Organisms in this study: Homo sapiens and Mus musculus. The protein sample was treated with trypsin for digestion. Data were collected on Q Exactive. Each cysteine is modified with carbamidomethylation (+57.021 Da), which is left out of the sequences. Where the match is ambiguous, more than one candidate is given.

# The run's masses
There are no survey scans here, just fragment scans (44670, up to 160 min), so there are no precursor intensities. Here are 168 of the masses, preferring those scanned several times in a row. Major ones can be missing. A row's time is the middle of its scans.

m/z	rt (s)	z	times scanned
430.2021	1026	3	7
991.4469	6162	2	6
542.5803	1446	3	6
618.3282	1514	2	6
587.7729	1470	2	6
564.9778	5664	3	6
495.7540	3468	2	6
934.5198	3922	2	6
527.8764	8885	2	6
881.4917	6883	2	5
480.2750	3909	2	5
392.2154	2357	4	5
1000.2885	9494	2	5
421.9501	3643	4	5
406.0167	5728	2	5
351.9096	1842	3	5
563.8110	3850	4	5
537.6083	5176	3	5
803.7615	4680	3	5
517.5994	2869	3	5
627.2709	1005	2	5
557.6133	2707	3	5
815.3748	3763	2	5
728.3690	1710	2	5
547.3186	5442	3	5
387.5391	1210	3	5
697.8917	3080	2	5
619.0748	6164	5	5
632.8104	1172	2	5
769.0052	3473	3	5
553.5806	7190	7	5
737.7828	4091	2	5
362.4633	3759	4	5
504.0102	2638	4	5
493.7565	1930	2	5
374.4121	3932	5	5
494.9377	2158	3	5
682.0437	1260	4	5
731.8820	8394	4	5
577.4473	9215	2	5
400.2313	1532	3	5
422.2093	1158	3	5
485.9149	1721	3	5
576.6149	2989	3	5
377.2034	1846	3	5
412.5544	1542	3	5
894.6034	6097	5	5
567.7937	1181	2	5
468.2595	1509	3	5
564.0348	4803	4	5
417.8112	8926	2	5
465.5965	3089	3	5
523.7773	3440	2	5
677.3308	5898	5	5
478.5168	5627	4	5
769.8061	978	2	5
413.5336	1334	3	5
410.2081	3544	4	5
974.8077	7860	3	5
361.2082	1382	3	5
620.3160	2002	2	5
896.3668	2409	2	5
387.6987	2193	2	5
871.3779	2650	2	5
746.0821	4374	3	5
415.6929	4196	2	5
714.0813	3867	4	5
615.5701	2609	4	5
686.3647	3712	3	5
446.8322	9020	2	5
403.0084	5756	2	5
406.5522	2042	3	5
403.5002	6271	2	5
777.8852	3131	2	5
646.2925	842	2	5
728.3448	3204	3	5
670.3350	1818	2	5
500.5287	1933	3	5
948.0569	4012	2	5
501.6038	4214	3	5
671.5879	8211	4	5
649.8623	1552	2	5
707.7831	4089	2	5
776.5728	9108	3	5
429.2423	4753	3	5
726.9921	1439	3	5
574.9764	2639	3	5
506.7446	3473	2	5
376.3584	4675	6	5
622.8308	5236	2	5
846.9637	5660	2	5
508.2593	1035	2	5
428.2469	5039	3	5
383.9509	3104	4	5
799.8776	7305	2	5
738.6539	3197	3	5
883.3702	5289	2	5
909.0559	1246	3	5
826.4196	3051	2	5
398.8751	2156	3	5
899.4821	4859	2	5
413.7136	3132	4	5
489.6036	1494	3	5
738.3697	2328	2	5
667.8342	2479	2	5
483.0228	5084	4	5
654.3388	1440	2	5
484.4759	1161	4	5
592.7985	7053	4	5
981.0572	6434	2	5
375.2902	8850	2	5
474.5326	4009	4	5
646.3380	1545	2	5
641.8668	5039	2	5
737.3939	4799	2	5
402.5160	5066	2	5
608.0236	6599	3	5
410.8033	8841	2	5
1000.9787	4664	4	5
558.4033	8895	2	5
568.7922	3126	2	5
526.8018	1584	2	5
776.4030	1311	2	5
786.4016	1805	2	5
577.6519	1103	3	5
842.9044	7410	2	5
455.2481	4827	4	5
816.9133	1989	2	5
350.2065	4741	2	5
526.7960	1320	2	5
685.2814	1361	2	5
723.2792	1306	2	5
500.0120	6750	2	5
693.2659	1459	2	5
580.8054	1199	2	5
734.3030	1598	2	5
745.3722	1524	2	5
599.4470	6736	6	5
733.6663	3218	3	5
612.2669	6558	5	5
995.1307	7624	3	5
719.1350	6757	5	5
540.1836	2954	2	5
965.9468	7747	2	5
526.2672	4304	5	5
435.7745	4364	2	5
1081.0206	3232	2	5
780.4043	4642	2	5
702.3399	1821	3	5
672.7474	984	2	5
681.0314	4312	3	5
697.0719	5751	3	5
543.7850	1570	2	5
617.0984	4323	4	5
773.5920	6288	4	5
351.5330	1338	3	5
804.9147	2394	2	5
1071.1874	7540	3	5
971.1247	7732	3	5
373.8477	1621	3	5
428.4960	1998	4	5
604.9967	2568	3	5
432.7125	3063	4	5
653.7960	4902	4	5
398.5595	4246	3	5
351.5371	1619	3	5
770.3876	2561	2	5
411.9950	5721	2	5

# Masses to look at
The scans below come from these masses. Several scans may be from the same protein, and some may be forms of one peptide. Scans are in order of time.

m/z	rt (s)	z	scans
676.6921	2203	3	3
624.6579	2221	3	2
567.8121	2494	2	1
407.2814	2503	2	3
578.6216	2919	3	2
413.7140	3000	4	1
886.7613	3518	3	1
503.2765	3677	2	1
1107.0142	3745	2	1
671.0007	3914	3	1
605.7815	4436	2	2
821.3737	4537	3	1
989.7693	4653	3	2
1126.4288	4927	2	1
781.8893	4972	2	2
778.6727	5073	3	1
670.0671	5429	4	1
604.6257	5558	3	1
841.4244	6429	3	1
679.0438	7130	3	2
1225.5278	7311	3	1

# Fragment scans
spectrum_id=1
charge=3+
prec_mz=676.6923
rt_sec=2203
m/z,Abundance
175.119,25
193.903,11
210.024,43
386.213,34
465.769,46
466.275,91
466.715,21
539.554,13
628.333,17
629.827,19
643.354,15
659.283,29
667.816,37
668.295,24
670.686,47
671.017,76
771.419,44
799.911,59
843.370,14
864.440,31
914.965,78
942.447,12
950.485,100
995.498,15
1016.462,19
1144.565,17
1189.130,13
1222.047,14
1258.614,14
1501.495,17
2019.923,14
Peak assignments:
y1 +R	175.119
y7	771.419
y7^2	386.213
y16^2	864.440
y17^2 +T	914.965
y18^2 +A	950.485
b10	1016.462
b11 +K	1144.565
precursor-H2O^3	670.686
precursor-NH3^3	671.017
First choice: KATEGQGSEQKIPGATNRR
Probability correct: 0.90

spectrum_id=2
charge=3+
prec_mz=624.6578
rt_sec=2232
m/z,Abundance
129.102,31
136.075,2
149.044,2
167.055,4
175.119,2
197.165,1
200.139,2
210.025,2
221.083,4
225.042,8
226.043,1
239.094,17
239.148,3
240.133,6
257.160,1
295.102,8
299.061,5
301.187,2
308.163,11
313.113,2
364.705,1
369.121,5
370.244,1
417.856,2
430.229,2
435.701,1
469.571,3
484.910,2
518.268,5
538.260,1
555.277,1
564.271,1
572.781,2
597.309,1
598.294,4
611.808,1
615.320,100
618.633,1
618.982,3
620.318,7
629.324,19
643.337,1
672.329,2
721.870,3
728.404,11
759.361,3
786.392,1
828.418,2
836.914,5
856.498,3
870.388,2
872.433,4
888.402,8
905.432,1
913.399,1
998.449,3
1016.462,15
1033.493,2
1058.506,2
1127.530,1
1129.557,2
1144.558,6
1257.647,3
Compared with scan 1, this peptide measures about 156.10 Da lighter. Recurring here: that scan's b10, b11 and y1. Shifted by that mass, divided by the ion's charge: that scan's y16^2 to 786.392 (y15^2 here), y17^2 to 836.914 (y16^2 here), y18^2 to 872.433 (y17^2 here).
Peak assignments:
y1 +R	175.119
y5	518.268
y7 +IP	728.404
y7^2	364.705
y8 +K	856.498
y14^2	721.870
y15^2 +E	786.392
y16^2 +T	836.914
y17^2 +A	872.433
b2 +KA	200.139
b3 +T	301.187
b4 +E	430.229
b7 +GQG	672.329
b8 +S	759.361
b9 +E	888.402
b10 +Q	1016.462
b11 +K	1144.558
b11^2	572.781
b12 +I	1257.647
b12^2	629.324
b9-H2O	870.388
b9-H2O^2	435.701
b10-H2O	998.449
b11-NH3	1127.530
b11-NH3^2	564.271
b12-H2O^2	620.318
precursor-NH3^3	618.982
int QK	257.160
int QKI	370.244
First choice: KATEGQGSEQKIPGATNR
Probability correct: 0.99

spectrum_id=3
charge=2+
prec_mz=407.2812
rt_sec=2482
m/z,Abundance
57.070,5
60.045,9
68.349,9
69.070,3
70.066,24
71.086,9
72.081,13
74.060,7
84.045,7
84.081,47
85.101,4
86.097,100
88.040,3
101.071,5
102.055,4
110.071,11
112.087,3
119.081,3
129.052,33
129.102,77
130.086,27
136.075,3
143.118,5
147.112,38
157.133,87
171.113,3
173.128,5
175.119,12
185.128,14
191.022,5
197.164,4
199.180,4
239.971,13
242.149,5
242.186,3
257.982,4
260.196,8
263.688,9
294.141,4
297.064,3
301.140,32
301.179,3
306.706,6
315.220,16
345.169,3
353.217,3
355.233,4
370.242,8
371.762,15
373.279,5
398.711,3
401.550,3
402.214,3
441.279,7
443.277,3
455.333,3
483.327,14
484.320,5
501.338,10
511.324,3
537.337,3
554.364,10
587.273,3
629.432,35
Peak assignments:
y1 +K	147.112
y2 +I	260.196
y3 +I	373.279
y4 +Q	501.338
y5 +K	629.432
y5^2	315.220
y6^2 +I	371.762
b2 +AI	185.128
b4 +KQ	441.279
b5 +I	554.364
y1-H2O	129.102
y1-NH3	130.086
y2-H2O	242.186
y4-H2O	483.327
y5-NH3^2	306.706
b5-NH3	537.337
a2	157.133
int QI	242.149
int QII	355.233
int IKQ	370.242
immonium Q-NH3	84.045
immonium K-NH3	84.081
immonium L/I	86.097
immonium Q	101.071
First choice: AIKQIIK
Probability correct: 0.98

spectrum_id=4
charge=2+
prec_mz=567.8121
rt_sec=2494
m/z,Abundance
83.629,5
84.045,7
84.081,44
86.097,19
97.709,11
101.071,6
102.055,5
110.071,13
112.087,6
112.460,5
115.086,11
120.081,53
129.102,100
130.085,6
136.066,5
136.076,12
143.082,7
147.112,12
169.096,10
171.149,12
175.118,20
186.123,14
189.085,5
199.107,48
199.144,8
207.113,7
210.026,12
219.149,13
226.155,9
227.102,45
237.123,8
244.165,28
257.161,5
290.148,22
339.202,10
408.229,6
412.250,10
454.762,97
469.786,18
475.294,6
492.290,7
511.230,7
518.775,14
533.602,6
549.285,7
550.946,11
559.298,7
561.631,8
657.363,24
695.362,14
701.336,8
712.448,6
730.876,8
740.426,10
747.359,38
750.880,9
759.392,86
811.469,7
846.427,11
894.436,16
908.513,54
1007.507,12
Peak assignments:
y1 +K	147.112
y2 +P	244.165
y4 +PA	412.250
y7 +K(+42.01)SA	740.426
y8 +A	811.469
y9 +P	908.513
y9^2	454.762
b2 +PE	227.102
y1-H2O	129.102
y1-NH3	130.085
y2-H2O	226.155
a2	199.107
precursor-NH3^2	559.298
int PAK(+42.01)	339.202
immonium E-H2O	84.045
immonium K-NH3	84.081
immonium E	102.055
First choice: PEPAK(+42.01)SAPAPK
Probability correct: 0.90

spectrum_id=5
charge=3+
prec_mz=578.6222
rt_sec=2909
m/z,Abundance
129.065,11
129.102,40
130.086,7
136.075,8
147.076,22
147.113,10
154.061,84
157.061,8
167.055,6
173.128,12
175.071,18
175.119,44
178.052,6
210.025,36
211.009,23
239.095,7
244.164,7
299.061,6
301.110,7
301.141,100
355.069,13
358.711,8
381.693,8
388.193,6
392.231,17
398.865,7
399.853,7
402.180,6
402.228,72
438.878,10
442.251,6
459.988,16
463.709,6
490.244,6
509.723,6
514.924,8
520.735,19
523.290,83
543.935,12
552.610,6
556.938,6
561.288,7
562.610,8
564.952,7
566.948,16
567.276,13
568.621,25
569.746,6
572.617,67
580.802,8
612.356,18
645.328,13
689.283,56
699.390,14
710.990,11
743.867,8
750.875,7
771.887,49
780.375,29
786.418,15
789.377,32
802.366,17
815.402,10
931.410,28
Peak assignments:
y1 +R	175.119
y6^2	358.711
y7^2 +S	402.228
y9^2 +LE	523.290
y10^2 +D	580.802
y11^2 +E	645.328
b2 +SS	175.071
b7	689.283
b8 +L	802.366
b9 +E	931.410
b10^2 +S	509.723
b15^2	780.375
y3-NH3	442.251
y5-NH3	612.356
y6-NH3	699.390
y7-NH3	786.418
y14-NH3^2	771.887
y15-NH3^2	815.402
b2-H2O	157.061
a2	147.076
precursor-H2O^3	572.617
First choice: SSGGREDLESSGLQRR
Probability correct: 0.99

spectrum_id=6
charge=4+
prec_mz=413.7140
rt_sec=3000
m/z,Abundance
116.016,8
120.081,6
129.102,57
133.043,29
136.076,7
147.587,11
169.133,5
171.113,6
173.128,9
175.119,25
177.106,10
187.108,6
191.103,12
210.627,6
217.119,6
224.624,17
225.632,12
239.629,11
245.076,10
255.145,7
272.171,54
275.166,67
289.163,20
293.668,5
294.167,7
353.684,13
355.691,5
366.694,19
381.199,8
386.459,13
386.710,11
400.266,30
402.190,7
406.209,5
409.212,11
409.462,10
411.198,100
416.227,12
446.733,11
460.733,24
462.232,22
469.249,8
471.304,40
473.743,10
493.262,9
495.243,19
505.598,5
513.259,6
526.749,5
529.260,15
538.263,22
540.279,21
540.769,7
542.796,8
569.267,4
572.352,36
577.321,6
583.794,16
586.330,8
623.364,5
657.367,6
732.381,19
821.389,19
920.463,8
Peak assignments:
y1 +R	175.119
y2 +P	272.171
y3 +K	400.266
y4 +A	471.304
y5 +T	572.352
y6 +C	732.381
y6^2	366.694
y7^2 +V	416.227
y8^2 +D	473.743
y9^2 +E	538.263
y13^3	505.598
b2 +HR	294.167
b2^2	147.587
b3 +S	381.199
b3^2	191.103
b4^2 +P	239.629
b5 +V	577.321
b5^2	289.163
b6^2 +E	353.684
b7 +D	821.389
b7^2	411.198
b8 +V	920.463
b8^2	460.733
y2-NH3	255.145
y9-H2O^2	529.260
b7-H2O^2	402.190
precursor-H2O^4	409.212
int ED	245.076
immonium C(cam)	133.043
precursor-H2O^4+i	409.462
First choice: HRSPVEDVCTAKPR
Probability correct: 0.99

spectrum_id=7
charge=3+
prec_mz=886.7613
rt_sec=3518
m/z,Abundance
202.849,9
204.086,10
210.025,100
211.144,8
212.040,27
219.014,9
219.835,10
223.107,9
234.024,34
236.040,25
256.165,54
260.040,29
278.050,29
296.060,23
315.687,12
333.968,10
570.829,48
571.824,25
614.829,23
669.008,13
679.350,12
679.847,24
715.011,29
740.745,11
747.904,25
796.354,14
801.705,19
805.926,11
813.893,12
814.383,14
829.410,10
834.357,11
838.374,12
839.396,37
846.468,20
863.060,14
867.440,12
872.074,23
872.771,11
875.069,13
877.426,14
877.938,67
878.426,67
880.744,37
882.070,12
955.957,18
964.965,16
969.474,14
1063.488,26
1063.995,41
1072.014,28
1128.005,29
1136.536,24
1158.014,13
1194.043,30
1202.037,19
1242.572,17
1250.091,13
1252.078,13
Peak assignments:
y5^2	315.687
y10^2	614.829
y11^2 +E	679.350
y18^2	1072.014
y19^2 +E	1136.536
y20^3 +M	801.705
y21^3 +L	839.396
b3 +AAL	256.165
b22^2	1242.572
y16-NH3^2	955.957
y21-NH3^2	1250.091
First choice: AALMESQGQQQEERGQQEREVAR
Probability correct: 0.90

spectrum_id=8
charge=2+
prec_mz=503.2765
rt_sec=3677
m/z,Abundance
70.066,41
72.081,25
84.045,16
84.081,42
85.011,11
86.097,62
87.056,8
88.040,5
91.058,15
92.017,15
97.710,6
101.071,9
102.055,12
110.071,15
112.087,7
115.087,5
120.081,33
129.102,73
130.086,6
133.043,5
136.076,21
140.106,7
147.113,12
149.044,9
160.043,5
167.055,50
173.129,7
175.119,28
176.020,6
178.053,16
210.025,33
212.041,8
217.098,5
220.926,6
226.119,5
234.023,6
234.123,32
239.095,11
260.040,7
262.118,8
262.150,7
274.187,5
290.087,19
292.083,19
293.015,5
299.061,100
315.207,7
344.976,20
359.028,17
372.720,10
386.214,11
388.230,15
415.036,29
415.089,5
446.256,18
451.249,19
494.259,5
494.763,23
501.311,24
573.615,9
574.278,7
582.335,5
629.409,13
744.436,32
Peak assignments:
y1 +R	175.119
y2 +V	274.187
y3 +N	388.230
y4 +L	501.311
y5 +K	629.409
y5^2	315.207
y6 +D	744.436
y6^2	372.720
y7^2 +F	446.256
b2 +NF	262.118
a1	87.056
a2	234.123
precursor-NH3^2	494.763
immonium V	72.081
immonium K-NH3	84.081
immonium L/I	86.097
immonium D	88.040
immonium R-NH3	112.087
immonium F	120.081
First choice: NFDKLNVR
Probability correct: 0.99

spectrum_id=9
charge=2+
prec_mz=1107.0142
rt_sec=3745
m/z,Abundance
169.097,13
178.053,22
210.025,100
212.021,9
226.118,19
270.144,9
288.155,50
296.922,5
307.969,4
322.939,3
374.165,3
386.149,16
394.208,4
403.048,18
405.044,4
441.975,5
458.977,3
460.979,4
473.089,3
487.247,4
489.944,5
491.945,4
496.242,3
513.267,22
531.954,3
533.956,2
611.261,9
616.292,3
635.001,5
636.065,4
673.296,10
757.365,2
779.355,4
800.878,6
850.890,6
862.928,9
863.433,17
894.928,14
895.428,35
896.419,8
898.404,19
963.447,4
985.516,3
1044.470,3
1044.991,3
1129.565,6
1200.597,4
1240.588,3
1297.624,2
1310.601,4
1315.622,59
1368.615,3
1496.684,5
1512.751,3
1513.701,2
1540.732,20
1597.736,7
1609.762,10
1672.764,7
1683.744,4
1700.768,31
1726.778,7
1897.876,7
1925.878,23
Peak assignments:
y3 +PAT	288.155
y5 +PQ	513.267
y6 +C	673.296
y8 +PQ	898.404
y11 +RAD	1240.588
y12 +Q	1368.615
y13 +Q	1496.684
y14 +T	1597.736
y15 +E	1726.778
b4	374.165
b5 +L	487.247
b6 +E	616.292
b10	1129.565
b11 +A	1200.597
b12 +D	1315.622
b14 +PQ	1540.732
b15 +C	1700.768
b15^2	850.890
b17 +PQ	1925.878
b17^2	963.447
y3-H2O	270.144
y5-NH3	496.242
b12-H2O	1297.624
b15-NH3	1683.744
a15	1672.764
a17	1897.876
int PA	169.097
int PQ	226.118
int PQC	386.149
int PQPA	394.208
int PQCPQ	611.261
First choice: TSQGLETQQRADPQCPQPAT
Probability correct: 0.99

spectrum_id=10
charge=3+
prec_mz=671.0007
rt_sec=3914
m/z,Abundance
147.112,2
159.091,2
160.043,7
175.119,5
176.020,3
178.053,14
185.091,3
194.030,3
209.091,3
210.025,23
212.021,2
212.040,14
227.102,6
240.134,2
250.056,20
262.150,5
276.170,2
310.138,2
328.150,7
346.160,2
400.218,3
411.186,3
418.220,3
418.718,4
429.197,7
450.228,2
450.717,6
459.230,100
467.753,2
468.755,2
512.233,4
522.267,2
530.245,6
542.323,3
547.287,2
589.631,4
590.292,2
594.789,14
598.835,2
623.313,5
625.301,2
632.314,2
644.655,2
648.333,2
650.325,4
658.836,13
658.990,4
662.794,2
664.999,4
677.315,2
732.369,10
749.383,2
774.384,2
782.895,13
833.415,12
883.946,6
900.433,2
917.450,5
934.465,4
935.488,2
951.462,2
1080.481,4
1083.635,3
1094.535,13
Peak assignments:
y1 +R	175.119
y2 +S	262.150
y8	917.450
y8^2	459.230
y11^2 +GVD	594.789
y12^2 +K	658.836
y13^2 +F	732.369
y14^2 +T	782.895
y15^2 +T	833.415
y16^2 +T	883.946
y16^3	589.631
y17^2 +T	934.465
y17^3	623.313
b3 +(+42.01)-TTT	346.160
b10	1094.535
y8-NH3	900.433
y8-H2O^2	450.228
y8-NH3^2	450.717
y12-NH3^2	650.325
y14-NH3^2	774.384
b2-H2O	227.102
b3-H2O	328.150
b4-H2O	429.197
b5-H2O	530.245
b6-H2O	677.315
precursor-H2O^3	664.999
int FK	276.170
int KGVD	400.218
First choice: (+42.01)-TTTTTFKGVDPNSRNSSR
Probability correct: 0.99

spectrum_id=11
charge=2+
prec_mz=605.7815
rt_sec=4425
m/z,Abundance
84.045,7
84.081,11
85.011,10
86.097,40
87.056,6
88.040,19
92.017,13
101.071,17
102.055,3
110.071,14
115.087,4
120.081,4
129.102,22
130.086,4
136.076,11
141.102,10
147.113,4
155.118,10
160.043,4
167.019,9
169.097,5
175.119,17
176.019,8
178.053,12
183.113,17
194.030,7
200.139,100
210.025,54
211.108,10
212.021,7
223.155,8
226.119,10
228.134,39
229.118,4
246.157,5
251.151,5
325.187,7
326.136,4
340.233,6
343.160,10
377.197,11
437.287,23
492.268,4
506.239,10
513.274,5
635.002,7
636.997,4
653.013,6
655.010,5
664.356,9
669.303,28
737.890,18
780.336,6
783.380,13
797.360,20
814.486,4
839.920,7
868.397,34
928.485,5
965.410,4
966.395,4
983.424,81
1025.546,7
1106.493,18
Peak assignments:
y1 +R	175.119
y2 +A	246.157
y3 +M	377.197
y4 +E	506.239
y5 +Y	669.303
y6 +Q	797.360
y7 +A	868.397
y8 +D	983.424
b2 +NL	228.134
b3 +D	343.160
b8	965.410
y6-NH3	780.336
y8-NH3	966.395
b2-NH3	211.108
b3-NH3	326.136
a1	87.056
a2	200.139
int LD	229.118
immonium E-H2O	84.045
immonium L/I	86.097
immonium D	88.040
immonium Q	101.071
immonium E	102.055
immonium Y	136.076
First choice: NLDAQYEMAR
Probability correct: 0.99

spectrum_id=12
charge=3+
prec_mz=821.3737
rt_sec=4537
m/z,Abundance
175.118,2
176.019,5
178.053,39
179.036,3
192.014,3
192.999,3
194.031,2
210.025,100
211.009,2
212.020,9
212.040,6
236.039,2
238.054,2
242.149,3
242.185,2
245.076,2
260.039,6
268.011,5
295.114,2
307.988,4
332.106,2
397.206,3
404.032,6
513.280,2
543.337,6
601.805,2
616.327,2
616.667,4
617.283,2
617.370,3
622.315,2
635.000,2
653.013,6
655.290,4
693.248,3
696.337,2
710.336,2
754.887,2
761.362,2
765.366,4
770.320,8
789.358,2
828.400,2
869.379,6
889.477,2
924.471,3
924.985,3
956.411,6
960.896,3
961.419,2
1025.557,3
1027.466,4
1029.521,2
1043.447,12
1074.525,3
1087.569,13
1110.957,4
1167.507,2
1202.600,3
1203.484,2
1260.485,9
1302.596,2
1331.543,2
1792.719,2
Peak assignments:
y3 +SYK	397.206
y5 +EE	655.290
y6 +D	770.320
y7 +V	869.379
y8 +S	956.411
y9 +S	1043.447
y10 +C	1203.484
y11 +G	1260.485
y12 +A	1331.543
y20^2	1110.957
y21^2 +L	1167.507
b2 +KL	242.185
b5 +MGI	543.337
b11	1202.600
b11^2	601.805
b13^2 +GC	710.336
int SED	332.106
First choice: KLMGIKSEDEAGCSSVDEESYK
Probability correct: 0.99

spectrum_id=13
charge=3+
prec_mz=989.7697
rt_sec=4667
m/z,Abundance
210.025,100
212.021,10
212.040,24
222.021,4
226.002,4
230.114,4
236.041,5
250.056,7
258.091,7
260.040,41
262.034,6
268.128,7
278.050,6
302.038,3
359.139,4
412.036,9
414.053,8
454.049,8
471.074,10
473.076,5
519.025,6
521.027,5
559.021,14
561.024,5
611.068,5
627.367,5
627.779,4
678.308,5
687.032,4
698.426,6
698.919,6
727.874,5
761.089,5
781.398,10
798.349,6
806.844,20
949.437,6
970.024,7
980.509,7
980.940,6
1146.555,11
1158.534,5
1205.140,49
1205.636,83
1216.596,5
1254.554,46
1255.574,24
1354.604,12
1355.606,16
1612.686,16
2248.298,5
Peak assignments:
y6	781.398
y11	1254.554
y11^2	627.779
y12 +T	1355.606
y12^2	678.308
y14 +PC	1612.686
y14^2	806.844
b13	1354.604
y14-NH3^2	798.349
int PCT	359.139
First choice: MKSSSSVTTSETQPCTPSSSDYSDLQR at M+1
Probability correct: 0.60

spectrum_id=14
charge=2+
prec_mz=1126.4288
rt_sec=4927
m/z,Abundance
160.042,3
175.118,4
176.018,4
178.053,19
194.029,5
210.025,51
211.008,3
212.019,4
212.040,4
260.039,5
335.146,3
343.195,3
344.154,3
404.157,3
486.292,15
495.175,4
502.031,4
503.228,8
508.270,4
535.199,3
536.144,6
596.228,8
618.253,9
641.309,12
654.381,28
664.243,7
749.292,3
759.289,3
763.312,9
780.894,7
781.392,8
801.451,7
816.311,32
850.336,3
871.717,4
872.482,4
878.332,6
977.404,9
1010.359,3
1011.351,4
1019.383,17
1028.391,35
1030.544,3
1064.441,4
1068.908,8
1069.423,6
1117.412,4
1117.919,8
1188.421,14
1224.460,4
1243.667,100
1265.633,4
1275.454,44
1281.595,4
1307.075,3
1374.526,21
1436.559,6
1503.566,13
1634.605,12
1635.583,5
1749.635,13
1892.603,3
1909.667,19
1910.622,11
Peak assignments:
y1 +R	175.118
y2 +C	335.146
y3 +C	495.175
y4 +T	596.228
y5 +Y	759.289
y6 +G	816.311
y8 +PD	1028.391
y9 +C	1188.421
y10 +S	1275.454
y11 +V	1374.526
y12 +E	1503.566
y13 +M	1634.605
y14 +D	1749.635
y15 +C	1909.667
y16^2 +K	1019.383
y17^2 +V	1068.908
b3 +DVK	343.195
b4 +C	503.228
b5 +D	618.253
b6 +M	749.292
b7 +E	878.332
b8 +V	977.404
b9 +S	1064.441
b10 +C	1224.460
b12 +PD	1436.559
y8-NH3	1011.351
y16-H2O^2	1010.359
a7	850.336
precursor-H2O^2	1117.412
precursor-NH3^2	1117.919
int KCD	404.157
int KCDM	535.199
int CDME	536.144
First choice: DVKCDMEVSCPDGYTCCR
Probability correct: 0.99

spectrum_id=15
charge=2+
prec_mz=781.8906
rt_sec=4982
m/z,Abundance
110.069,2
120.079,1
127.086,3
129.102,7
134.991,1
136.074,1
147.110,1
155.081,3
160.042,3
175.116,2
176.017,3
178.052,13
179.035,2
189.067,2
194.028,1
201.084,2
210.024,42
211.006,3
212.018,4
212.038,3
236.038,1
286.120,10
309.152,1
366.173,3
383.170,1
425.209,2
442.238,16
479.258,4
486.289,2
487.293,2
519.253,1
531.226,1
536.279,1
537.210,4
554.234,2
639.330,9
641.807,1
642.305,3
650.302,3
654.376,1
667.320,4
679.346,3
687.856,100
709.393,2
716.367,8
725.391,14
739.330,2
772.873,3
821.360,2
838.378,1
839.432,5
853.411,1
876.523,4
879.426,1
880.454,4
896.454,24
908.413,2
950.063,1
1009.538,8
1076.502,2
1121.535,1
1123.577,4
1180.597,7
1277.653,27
Peak assignments:
y1 +K	147.110
y9	1123.577
y10 +G	1180.597
y11 +P	1277.653
y11^2	639.330
y13^2 +PG	716.367
b3 +MPG	286.120
b4 +P	383.170
y1-H2O	129.102
precursor-H2O^2	772.873
immonium F	120.079
First choice: MPGPGCVFLSQEIK
Probability correct: 0.70
Alternatives: MGPPGCVFLSQEIK (prob. 0.20)

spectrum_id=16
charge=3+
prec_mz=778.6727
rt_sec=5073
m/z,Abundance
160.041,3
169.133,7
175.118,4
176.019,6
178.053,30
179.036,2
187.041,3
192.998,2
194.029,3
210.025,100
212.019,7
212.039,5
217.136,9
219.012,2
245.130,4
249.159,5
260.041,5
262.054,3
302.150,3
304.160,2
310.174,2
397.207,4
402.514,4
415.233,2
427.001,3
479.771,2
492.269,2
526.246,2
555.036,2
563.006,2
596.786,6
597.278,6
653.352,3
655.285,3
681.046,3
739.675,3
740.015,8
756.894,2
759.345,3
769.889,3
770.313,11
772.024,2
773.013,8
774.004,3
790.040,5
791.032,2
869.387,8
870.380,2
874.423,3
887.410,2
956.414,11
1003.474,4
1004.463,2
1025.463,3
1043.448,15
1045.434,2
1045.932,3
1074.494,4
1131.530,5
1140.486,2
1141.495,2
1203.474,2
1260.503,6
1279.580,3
Against scan 12, this peptide measures about 128.10 Da lighter. Shared peaks include scan 12's y3, y5, y6, y7, y8, y9, y10 and y11. Moved by the same mass: scan 12's b5 to 415.233 (b4 here), b11 to 1074.494 (b10 here).
Peak assignments:
y2 +YK	310.174
y3 +S	397.207
y4 +E	526.246
y5 +E	655.285
y6 +D	770.313
y7 +V	869.387
y8 +S	956.414
y9 +S	1043.448
y10 +C	1203.474
y11 +G	1260.503
y19^2	1045.434
b2 +LM	245.130
b3 +G	302.150
b4 +I	415.233
b8	874.423
b9 +E	1003.474
b10 +A	1074.494
b11 +G	1131.530
a2	217.136
y19^2+i	1045.932
First choice: LMGIKSEDEAGCSSVDEESYK
Probability correct: 0.99

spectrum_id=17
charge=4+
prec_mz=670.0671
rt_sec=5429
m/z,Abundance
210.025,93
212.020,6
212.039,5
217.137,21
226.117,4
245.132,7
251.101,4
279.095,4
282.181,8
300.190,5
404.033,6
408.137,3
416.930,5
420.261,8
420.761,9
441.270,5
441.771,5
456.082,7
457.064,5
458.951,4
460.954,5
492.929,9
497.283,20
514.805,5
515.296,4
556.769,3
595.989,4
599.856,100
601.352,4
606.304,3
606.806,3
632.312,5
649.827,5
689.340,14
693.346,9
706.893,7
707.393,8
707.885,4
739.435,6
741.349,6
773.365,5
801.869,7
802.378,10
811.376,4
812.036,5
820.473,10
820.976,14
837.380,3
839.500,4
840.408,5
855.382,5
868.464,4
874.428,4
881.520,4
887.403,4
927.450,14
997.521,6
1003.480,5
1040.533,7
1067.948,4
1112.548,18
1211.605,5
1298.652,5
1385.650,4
Peak assignments:
y6	739.435
y7 +E	868.464
y8 +E	997.521
y9 +D	1112.548
y9^2	556.769
y10 +V	1211.605
y10^2	606.304
y11 +S	1298.652
y11^2	649.827
y12^2 +S	693.346
y13^2 +C	773.365
y14^2 +G	801.869
y15^2 +A	837.380
y22^3	811.376
b2 +LM	245.132
b8	874.428
b9 +E	1003.480
a2	217.137
y10^2+i	606.806
y14^2+i	802.378
First choice: LMGIKSEDEAGCSSVDEESYKTLK at M+1
Probability correct: 0.99

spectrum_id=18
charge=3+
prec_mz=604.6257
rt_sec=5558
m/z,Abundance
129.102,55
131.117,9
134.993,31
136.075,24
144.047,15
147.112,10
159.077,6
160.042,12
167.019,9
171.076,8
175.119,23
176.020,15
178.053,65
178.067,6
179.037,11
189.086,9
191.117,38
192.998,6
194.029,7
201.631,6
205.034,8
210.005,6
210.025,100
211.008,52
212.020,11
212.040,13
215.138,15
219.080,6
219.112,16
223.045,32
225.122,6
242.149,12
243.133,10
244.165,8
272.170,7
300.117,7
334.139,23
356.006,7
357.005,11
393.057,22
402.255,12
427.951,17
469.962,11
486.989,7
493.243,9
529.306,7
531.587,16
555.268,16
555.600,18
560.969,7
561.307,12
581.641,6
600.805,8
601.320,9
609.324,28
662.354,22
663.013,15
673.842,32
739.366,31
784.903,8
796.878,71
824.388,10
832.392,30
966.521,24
Peak assignments:
y1 +R	175.119
y3 +RA	402.255
y3^2	201.631
y9^2	529.306
y10^2 +C	609.324
y11^2 +E	673.842
y12^2 +M	739.366
y12^3	493.243
y13^2 +D	796.878
y13^3	531.587
y14^2 +A	832.392
y14^3	555.268
b2 +FA	219.112
b3 +D	334.139
y10-NH3^2	600.805
a2	191.117
y14^3+i	555.600
First choice: FADMECKLGEIDRAR at M+1
Probability correct: 0.99

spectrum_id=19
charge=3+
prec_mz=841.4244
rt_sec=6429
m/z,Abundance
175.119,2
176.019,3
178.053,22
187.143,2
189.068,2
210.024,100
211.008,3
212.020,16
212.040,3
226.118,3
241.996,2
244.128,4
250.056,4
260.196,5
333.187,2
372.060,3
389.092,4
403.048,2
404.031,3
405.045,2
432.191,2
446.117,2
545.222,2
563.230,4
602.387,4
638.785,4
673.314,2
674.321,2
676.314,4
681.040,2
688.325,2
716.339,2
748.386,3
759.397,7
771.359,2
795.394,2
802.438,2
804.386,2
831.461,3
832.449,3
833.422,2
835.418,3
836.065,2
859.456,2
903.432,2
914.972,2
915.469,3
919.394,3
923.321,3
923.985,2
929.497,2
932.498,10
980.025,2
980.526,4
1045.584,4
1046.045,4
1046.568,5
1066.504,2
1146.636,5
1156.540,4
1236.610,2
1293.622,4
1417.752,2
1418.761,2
Peak assignments:
y2 +LK	260.196
y3^2 +I	187.143
y6 +GAT	602.387
y8 +ND	831.461
y9 +T	932.498
y10 +I	1045.584
y11 +T	1146.636
y14 +GDV	1417.752
y17^2 +DGK	859.456
y19^2 +IQ	980.025
b2 +GM	189.068
b4 +DK	432.191
b5 +M	563.230
b6 +I	676.314
b7 +Q	804.386
b8 +D	919.394
b12^2	638.785
b13^2 +V	688.325
b15^2 +TI	795.394
y9-NH3	915.469
y18-NH3^2	914.972
b5-H2O	545.222
b21-NH3^2	1066.504
precursor-NH3^3	835.418
y19^2+i	980.526
y14+i	1418.761
First choice: GMDKMIQDGKGDVTITNDGATILK at M+1
Probability correct: 0.90

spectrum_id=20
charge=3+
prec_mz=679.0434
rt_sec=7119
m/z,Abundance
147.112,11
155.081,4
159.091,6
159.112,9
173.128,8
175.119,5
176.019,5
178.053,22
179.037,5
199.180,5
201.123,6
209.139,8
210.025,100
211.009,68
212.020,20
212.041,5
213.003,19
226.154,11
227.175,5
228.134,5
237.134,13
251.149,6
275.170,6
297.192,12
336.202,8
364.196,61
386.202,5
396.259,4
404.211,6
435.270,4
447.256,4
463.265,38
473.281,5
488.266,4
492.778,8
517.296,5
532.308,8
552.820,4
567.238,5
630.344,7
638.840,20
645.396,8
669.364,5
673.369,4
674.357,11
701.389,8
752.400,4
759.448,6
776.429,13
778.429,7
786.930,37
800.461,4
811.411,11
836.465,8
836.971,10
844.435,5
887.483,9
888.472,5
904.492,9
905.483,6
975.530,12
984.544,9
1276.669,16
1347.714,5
Peak assignments:
y1 +K	147.112
y3 +GA	275.170
y4 +E	404.211
y5 +K	532.308
y6 +L	645.396
y7 +M	776.429
y8 +Q	904.492
y9 +A	975.530
y9^2	488.266
y12 +PGF	1276.669
y12^2	638.840
y13 +A	1347.714
y13^2	674.357
y15^2 +PK	786.930
y16^2 +V	836.465
b3 +(+42.01)-ALH	364.196
b4 +V	463.265
b7 +PKA	759.448
b12^2	630.344
b14^2 +ML	752.400
y2-NH3	201.123
y4-H2O	386.202
a3	336.202
a4	435.270
precursor-NH3^3	673.369
int PG	155.081
int HV-CO	209.139
int PK	226.154
int HV	237.134
int LH	251.149
int PKA	297.192
int VPKA	396.259
y16^2+i	836.971
First choice: (+42.01)-ALHVPKAPGFAQMLKEGAK
Probability correct: 0.99

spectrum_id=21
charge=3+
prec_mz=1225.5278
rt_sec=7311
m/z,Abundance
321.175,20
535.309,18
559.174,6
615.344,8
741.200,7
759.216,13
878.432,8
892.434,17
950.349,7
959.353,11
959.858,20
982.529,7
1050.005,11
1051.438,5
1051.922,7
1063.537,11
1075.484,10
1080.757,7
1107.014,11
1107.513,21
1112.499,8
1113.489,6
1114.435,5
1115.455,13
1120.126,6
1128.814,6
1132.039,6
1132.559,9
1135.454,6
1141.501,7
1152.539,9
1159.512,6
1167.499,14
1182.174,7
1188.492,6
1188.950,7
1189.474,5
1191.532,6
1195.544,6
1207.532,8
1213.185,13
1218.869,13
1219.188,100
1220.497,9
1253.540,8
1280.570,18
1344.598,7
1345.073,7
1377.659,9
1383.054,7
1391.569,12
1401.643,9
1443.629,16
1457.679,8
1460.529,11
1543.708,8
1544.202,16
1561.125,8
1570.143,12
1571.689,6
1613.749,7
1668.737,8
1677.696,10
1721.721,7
Peak assignments:
y3 +SSK	321.175
y5 +TI	535.309
b6	759.216
b9 +LLE	1114.435
b12 +CAD	1460.529
b28^2	1677.696
y14-NH3	1613.749
b6-H2O	741.200
b19-H2O^2	1113.489
First choice: ECCHGDLLECADDRAELAKYMCENQATISSK
Probability correct: 0.60

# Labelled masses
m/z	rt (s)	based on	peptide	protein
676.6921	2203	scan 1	KATEGQGSEQKIPGATNRR	SERPINC1 of Bos taurus, a contaminant
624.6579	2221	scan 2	KATEGQGSEQKIPGATNR	SERPINC1 of Bos taurus, a contaminant
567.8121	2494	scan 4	PEPAK(+42.01)SAPAPK	H2BC11 (or a close relative)
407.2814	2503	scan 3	AIKQIIK	EIF4A3 (or a close relative)
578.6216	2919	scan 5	SSGGREDLESSGLQRR	JPT1
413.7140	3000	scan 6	HRSPVEDVCTAKPR	SERPINC1 of Bos taurus, a contaminant
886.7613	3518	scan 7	AALMESQGQQQEERGQQEREVAR	NUMA1
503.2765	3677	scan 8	NFDKLNVR	DKC1
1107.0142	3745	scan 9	TSQGLETQQRADPQCPQPAT	C3 of Bos taurus, a contaminant
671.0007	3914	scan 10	(+42.01)-TTTTTFKGVDPNSRNSSR	JPT1
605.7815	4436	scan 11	NLDAQYEMAR	RSRC2
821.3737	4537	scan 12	KLMGIKSEDEAGCSSVDEESYK	RSRC2
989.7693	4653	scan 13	MKSSSSVTTSETQPCTPSSSDYSDLQR at M+1 (uncertain)	VASP, if the peptide is right
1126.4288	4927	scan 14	DVKCDMEVSCPDGYTCCR	GRN
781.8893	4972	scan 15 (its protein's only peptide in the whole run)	MPGPGCVFLSQEIK (uncertain)	Rpp14, if the peptide is right (rests on one peptide)
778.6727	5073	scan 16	LMGIKSEDEAGCSSVDEESYK	RSRC2
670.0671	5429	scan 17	LMGIKSEDEAGCSSVDEESYKTLK at M+1	RSRC2
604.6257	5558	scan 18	FADMECKLGEIDRAR at M+1	XAB2
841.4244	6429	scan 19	GMDKMIQDGKGDVTITNDGATILK at M+1	CCT4
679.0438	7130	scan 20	(+42.01)-ALHVPKAPGFAQMLKEGAK	CCT8
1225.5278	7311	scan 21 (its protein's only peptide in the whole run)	ECCHGDLLECADDRAELAKYMCENQATISSK (uncertain)	Alb, if the peptide is right (rests on one peptide)

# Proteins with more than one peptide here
- Scans 1, 2 and 6: 3 peptides of Antithrombin-III (SERPINC1, P41361, Bos taurus), a common contaminant. These scans cover residues 33-46 and 62-80 of its 465 residues.
- Scans 5 and 10: 2 peptides of Jupiter microtubule associated homolog 1 (JPT1, Q9UK76). These scans cover residues 2-19 and 70-85 of its 154 residues.
- Scans 11, 12, 16 and 17: 4 peptides of Arginine/serine-rich coiled-coil protein 2 (RSRC2, Q7L4I2). These scans cover residues 370-394 and 402-411 of its 434 residues.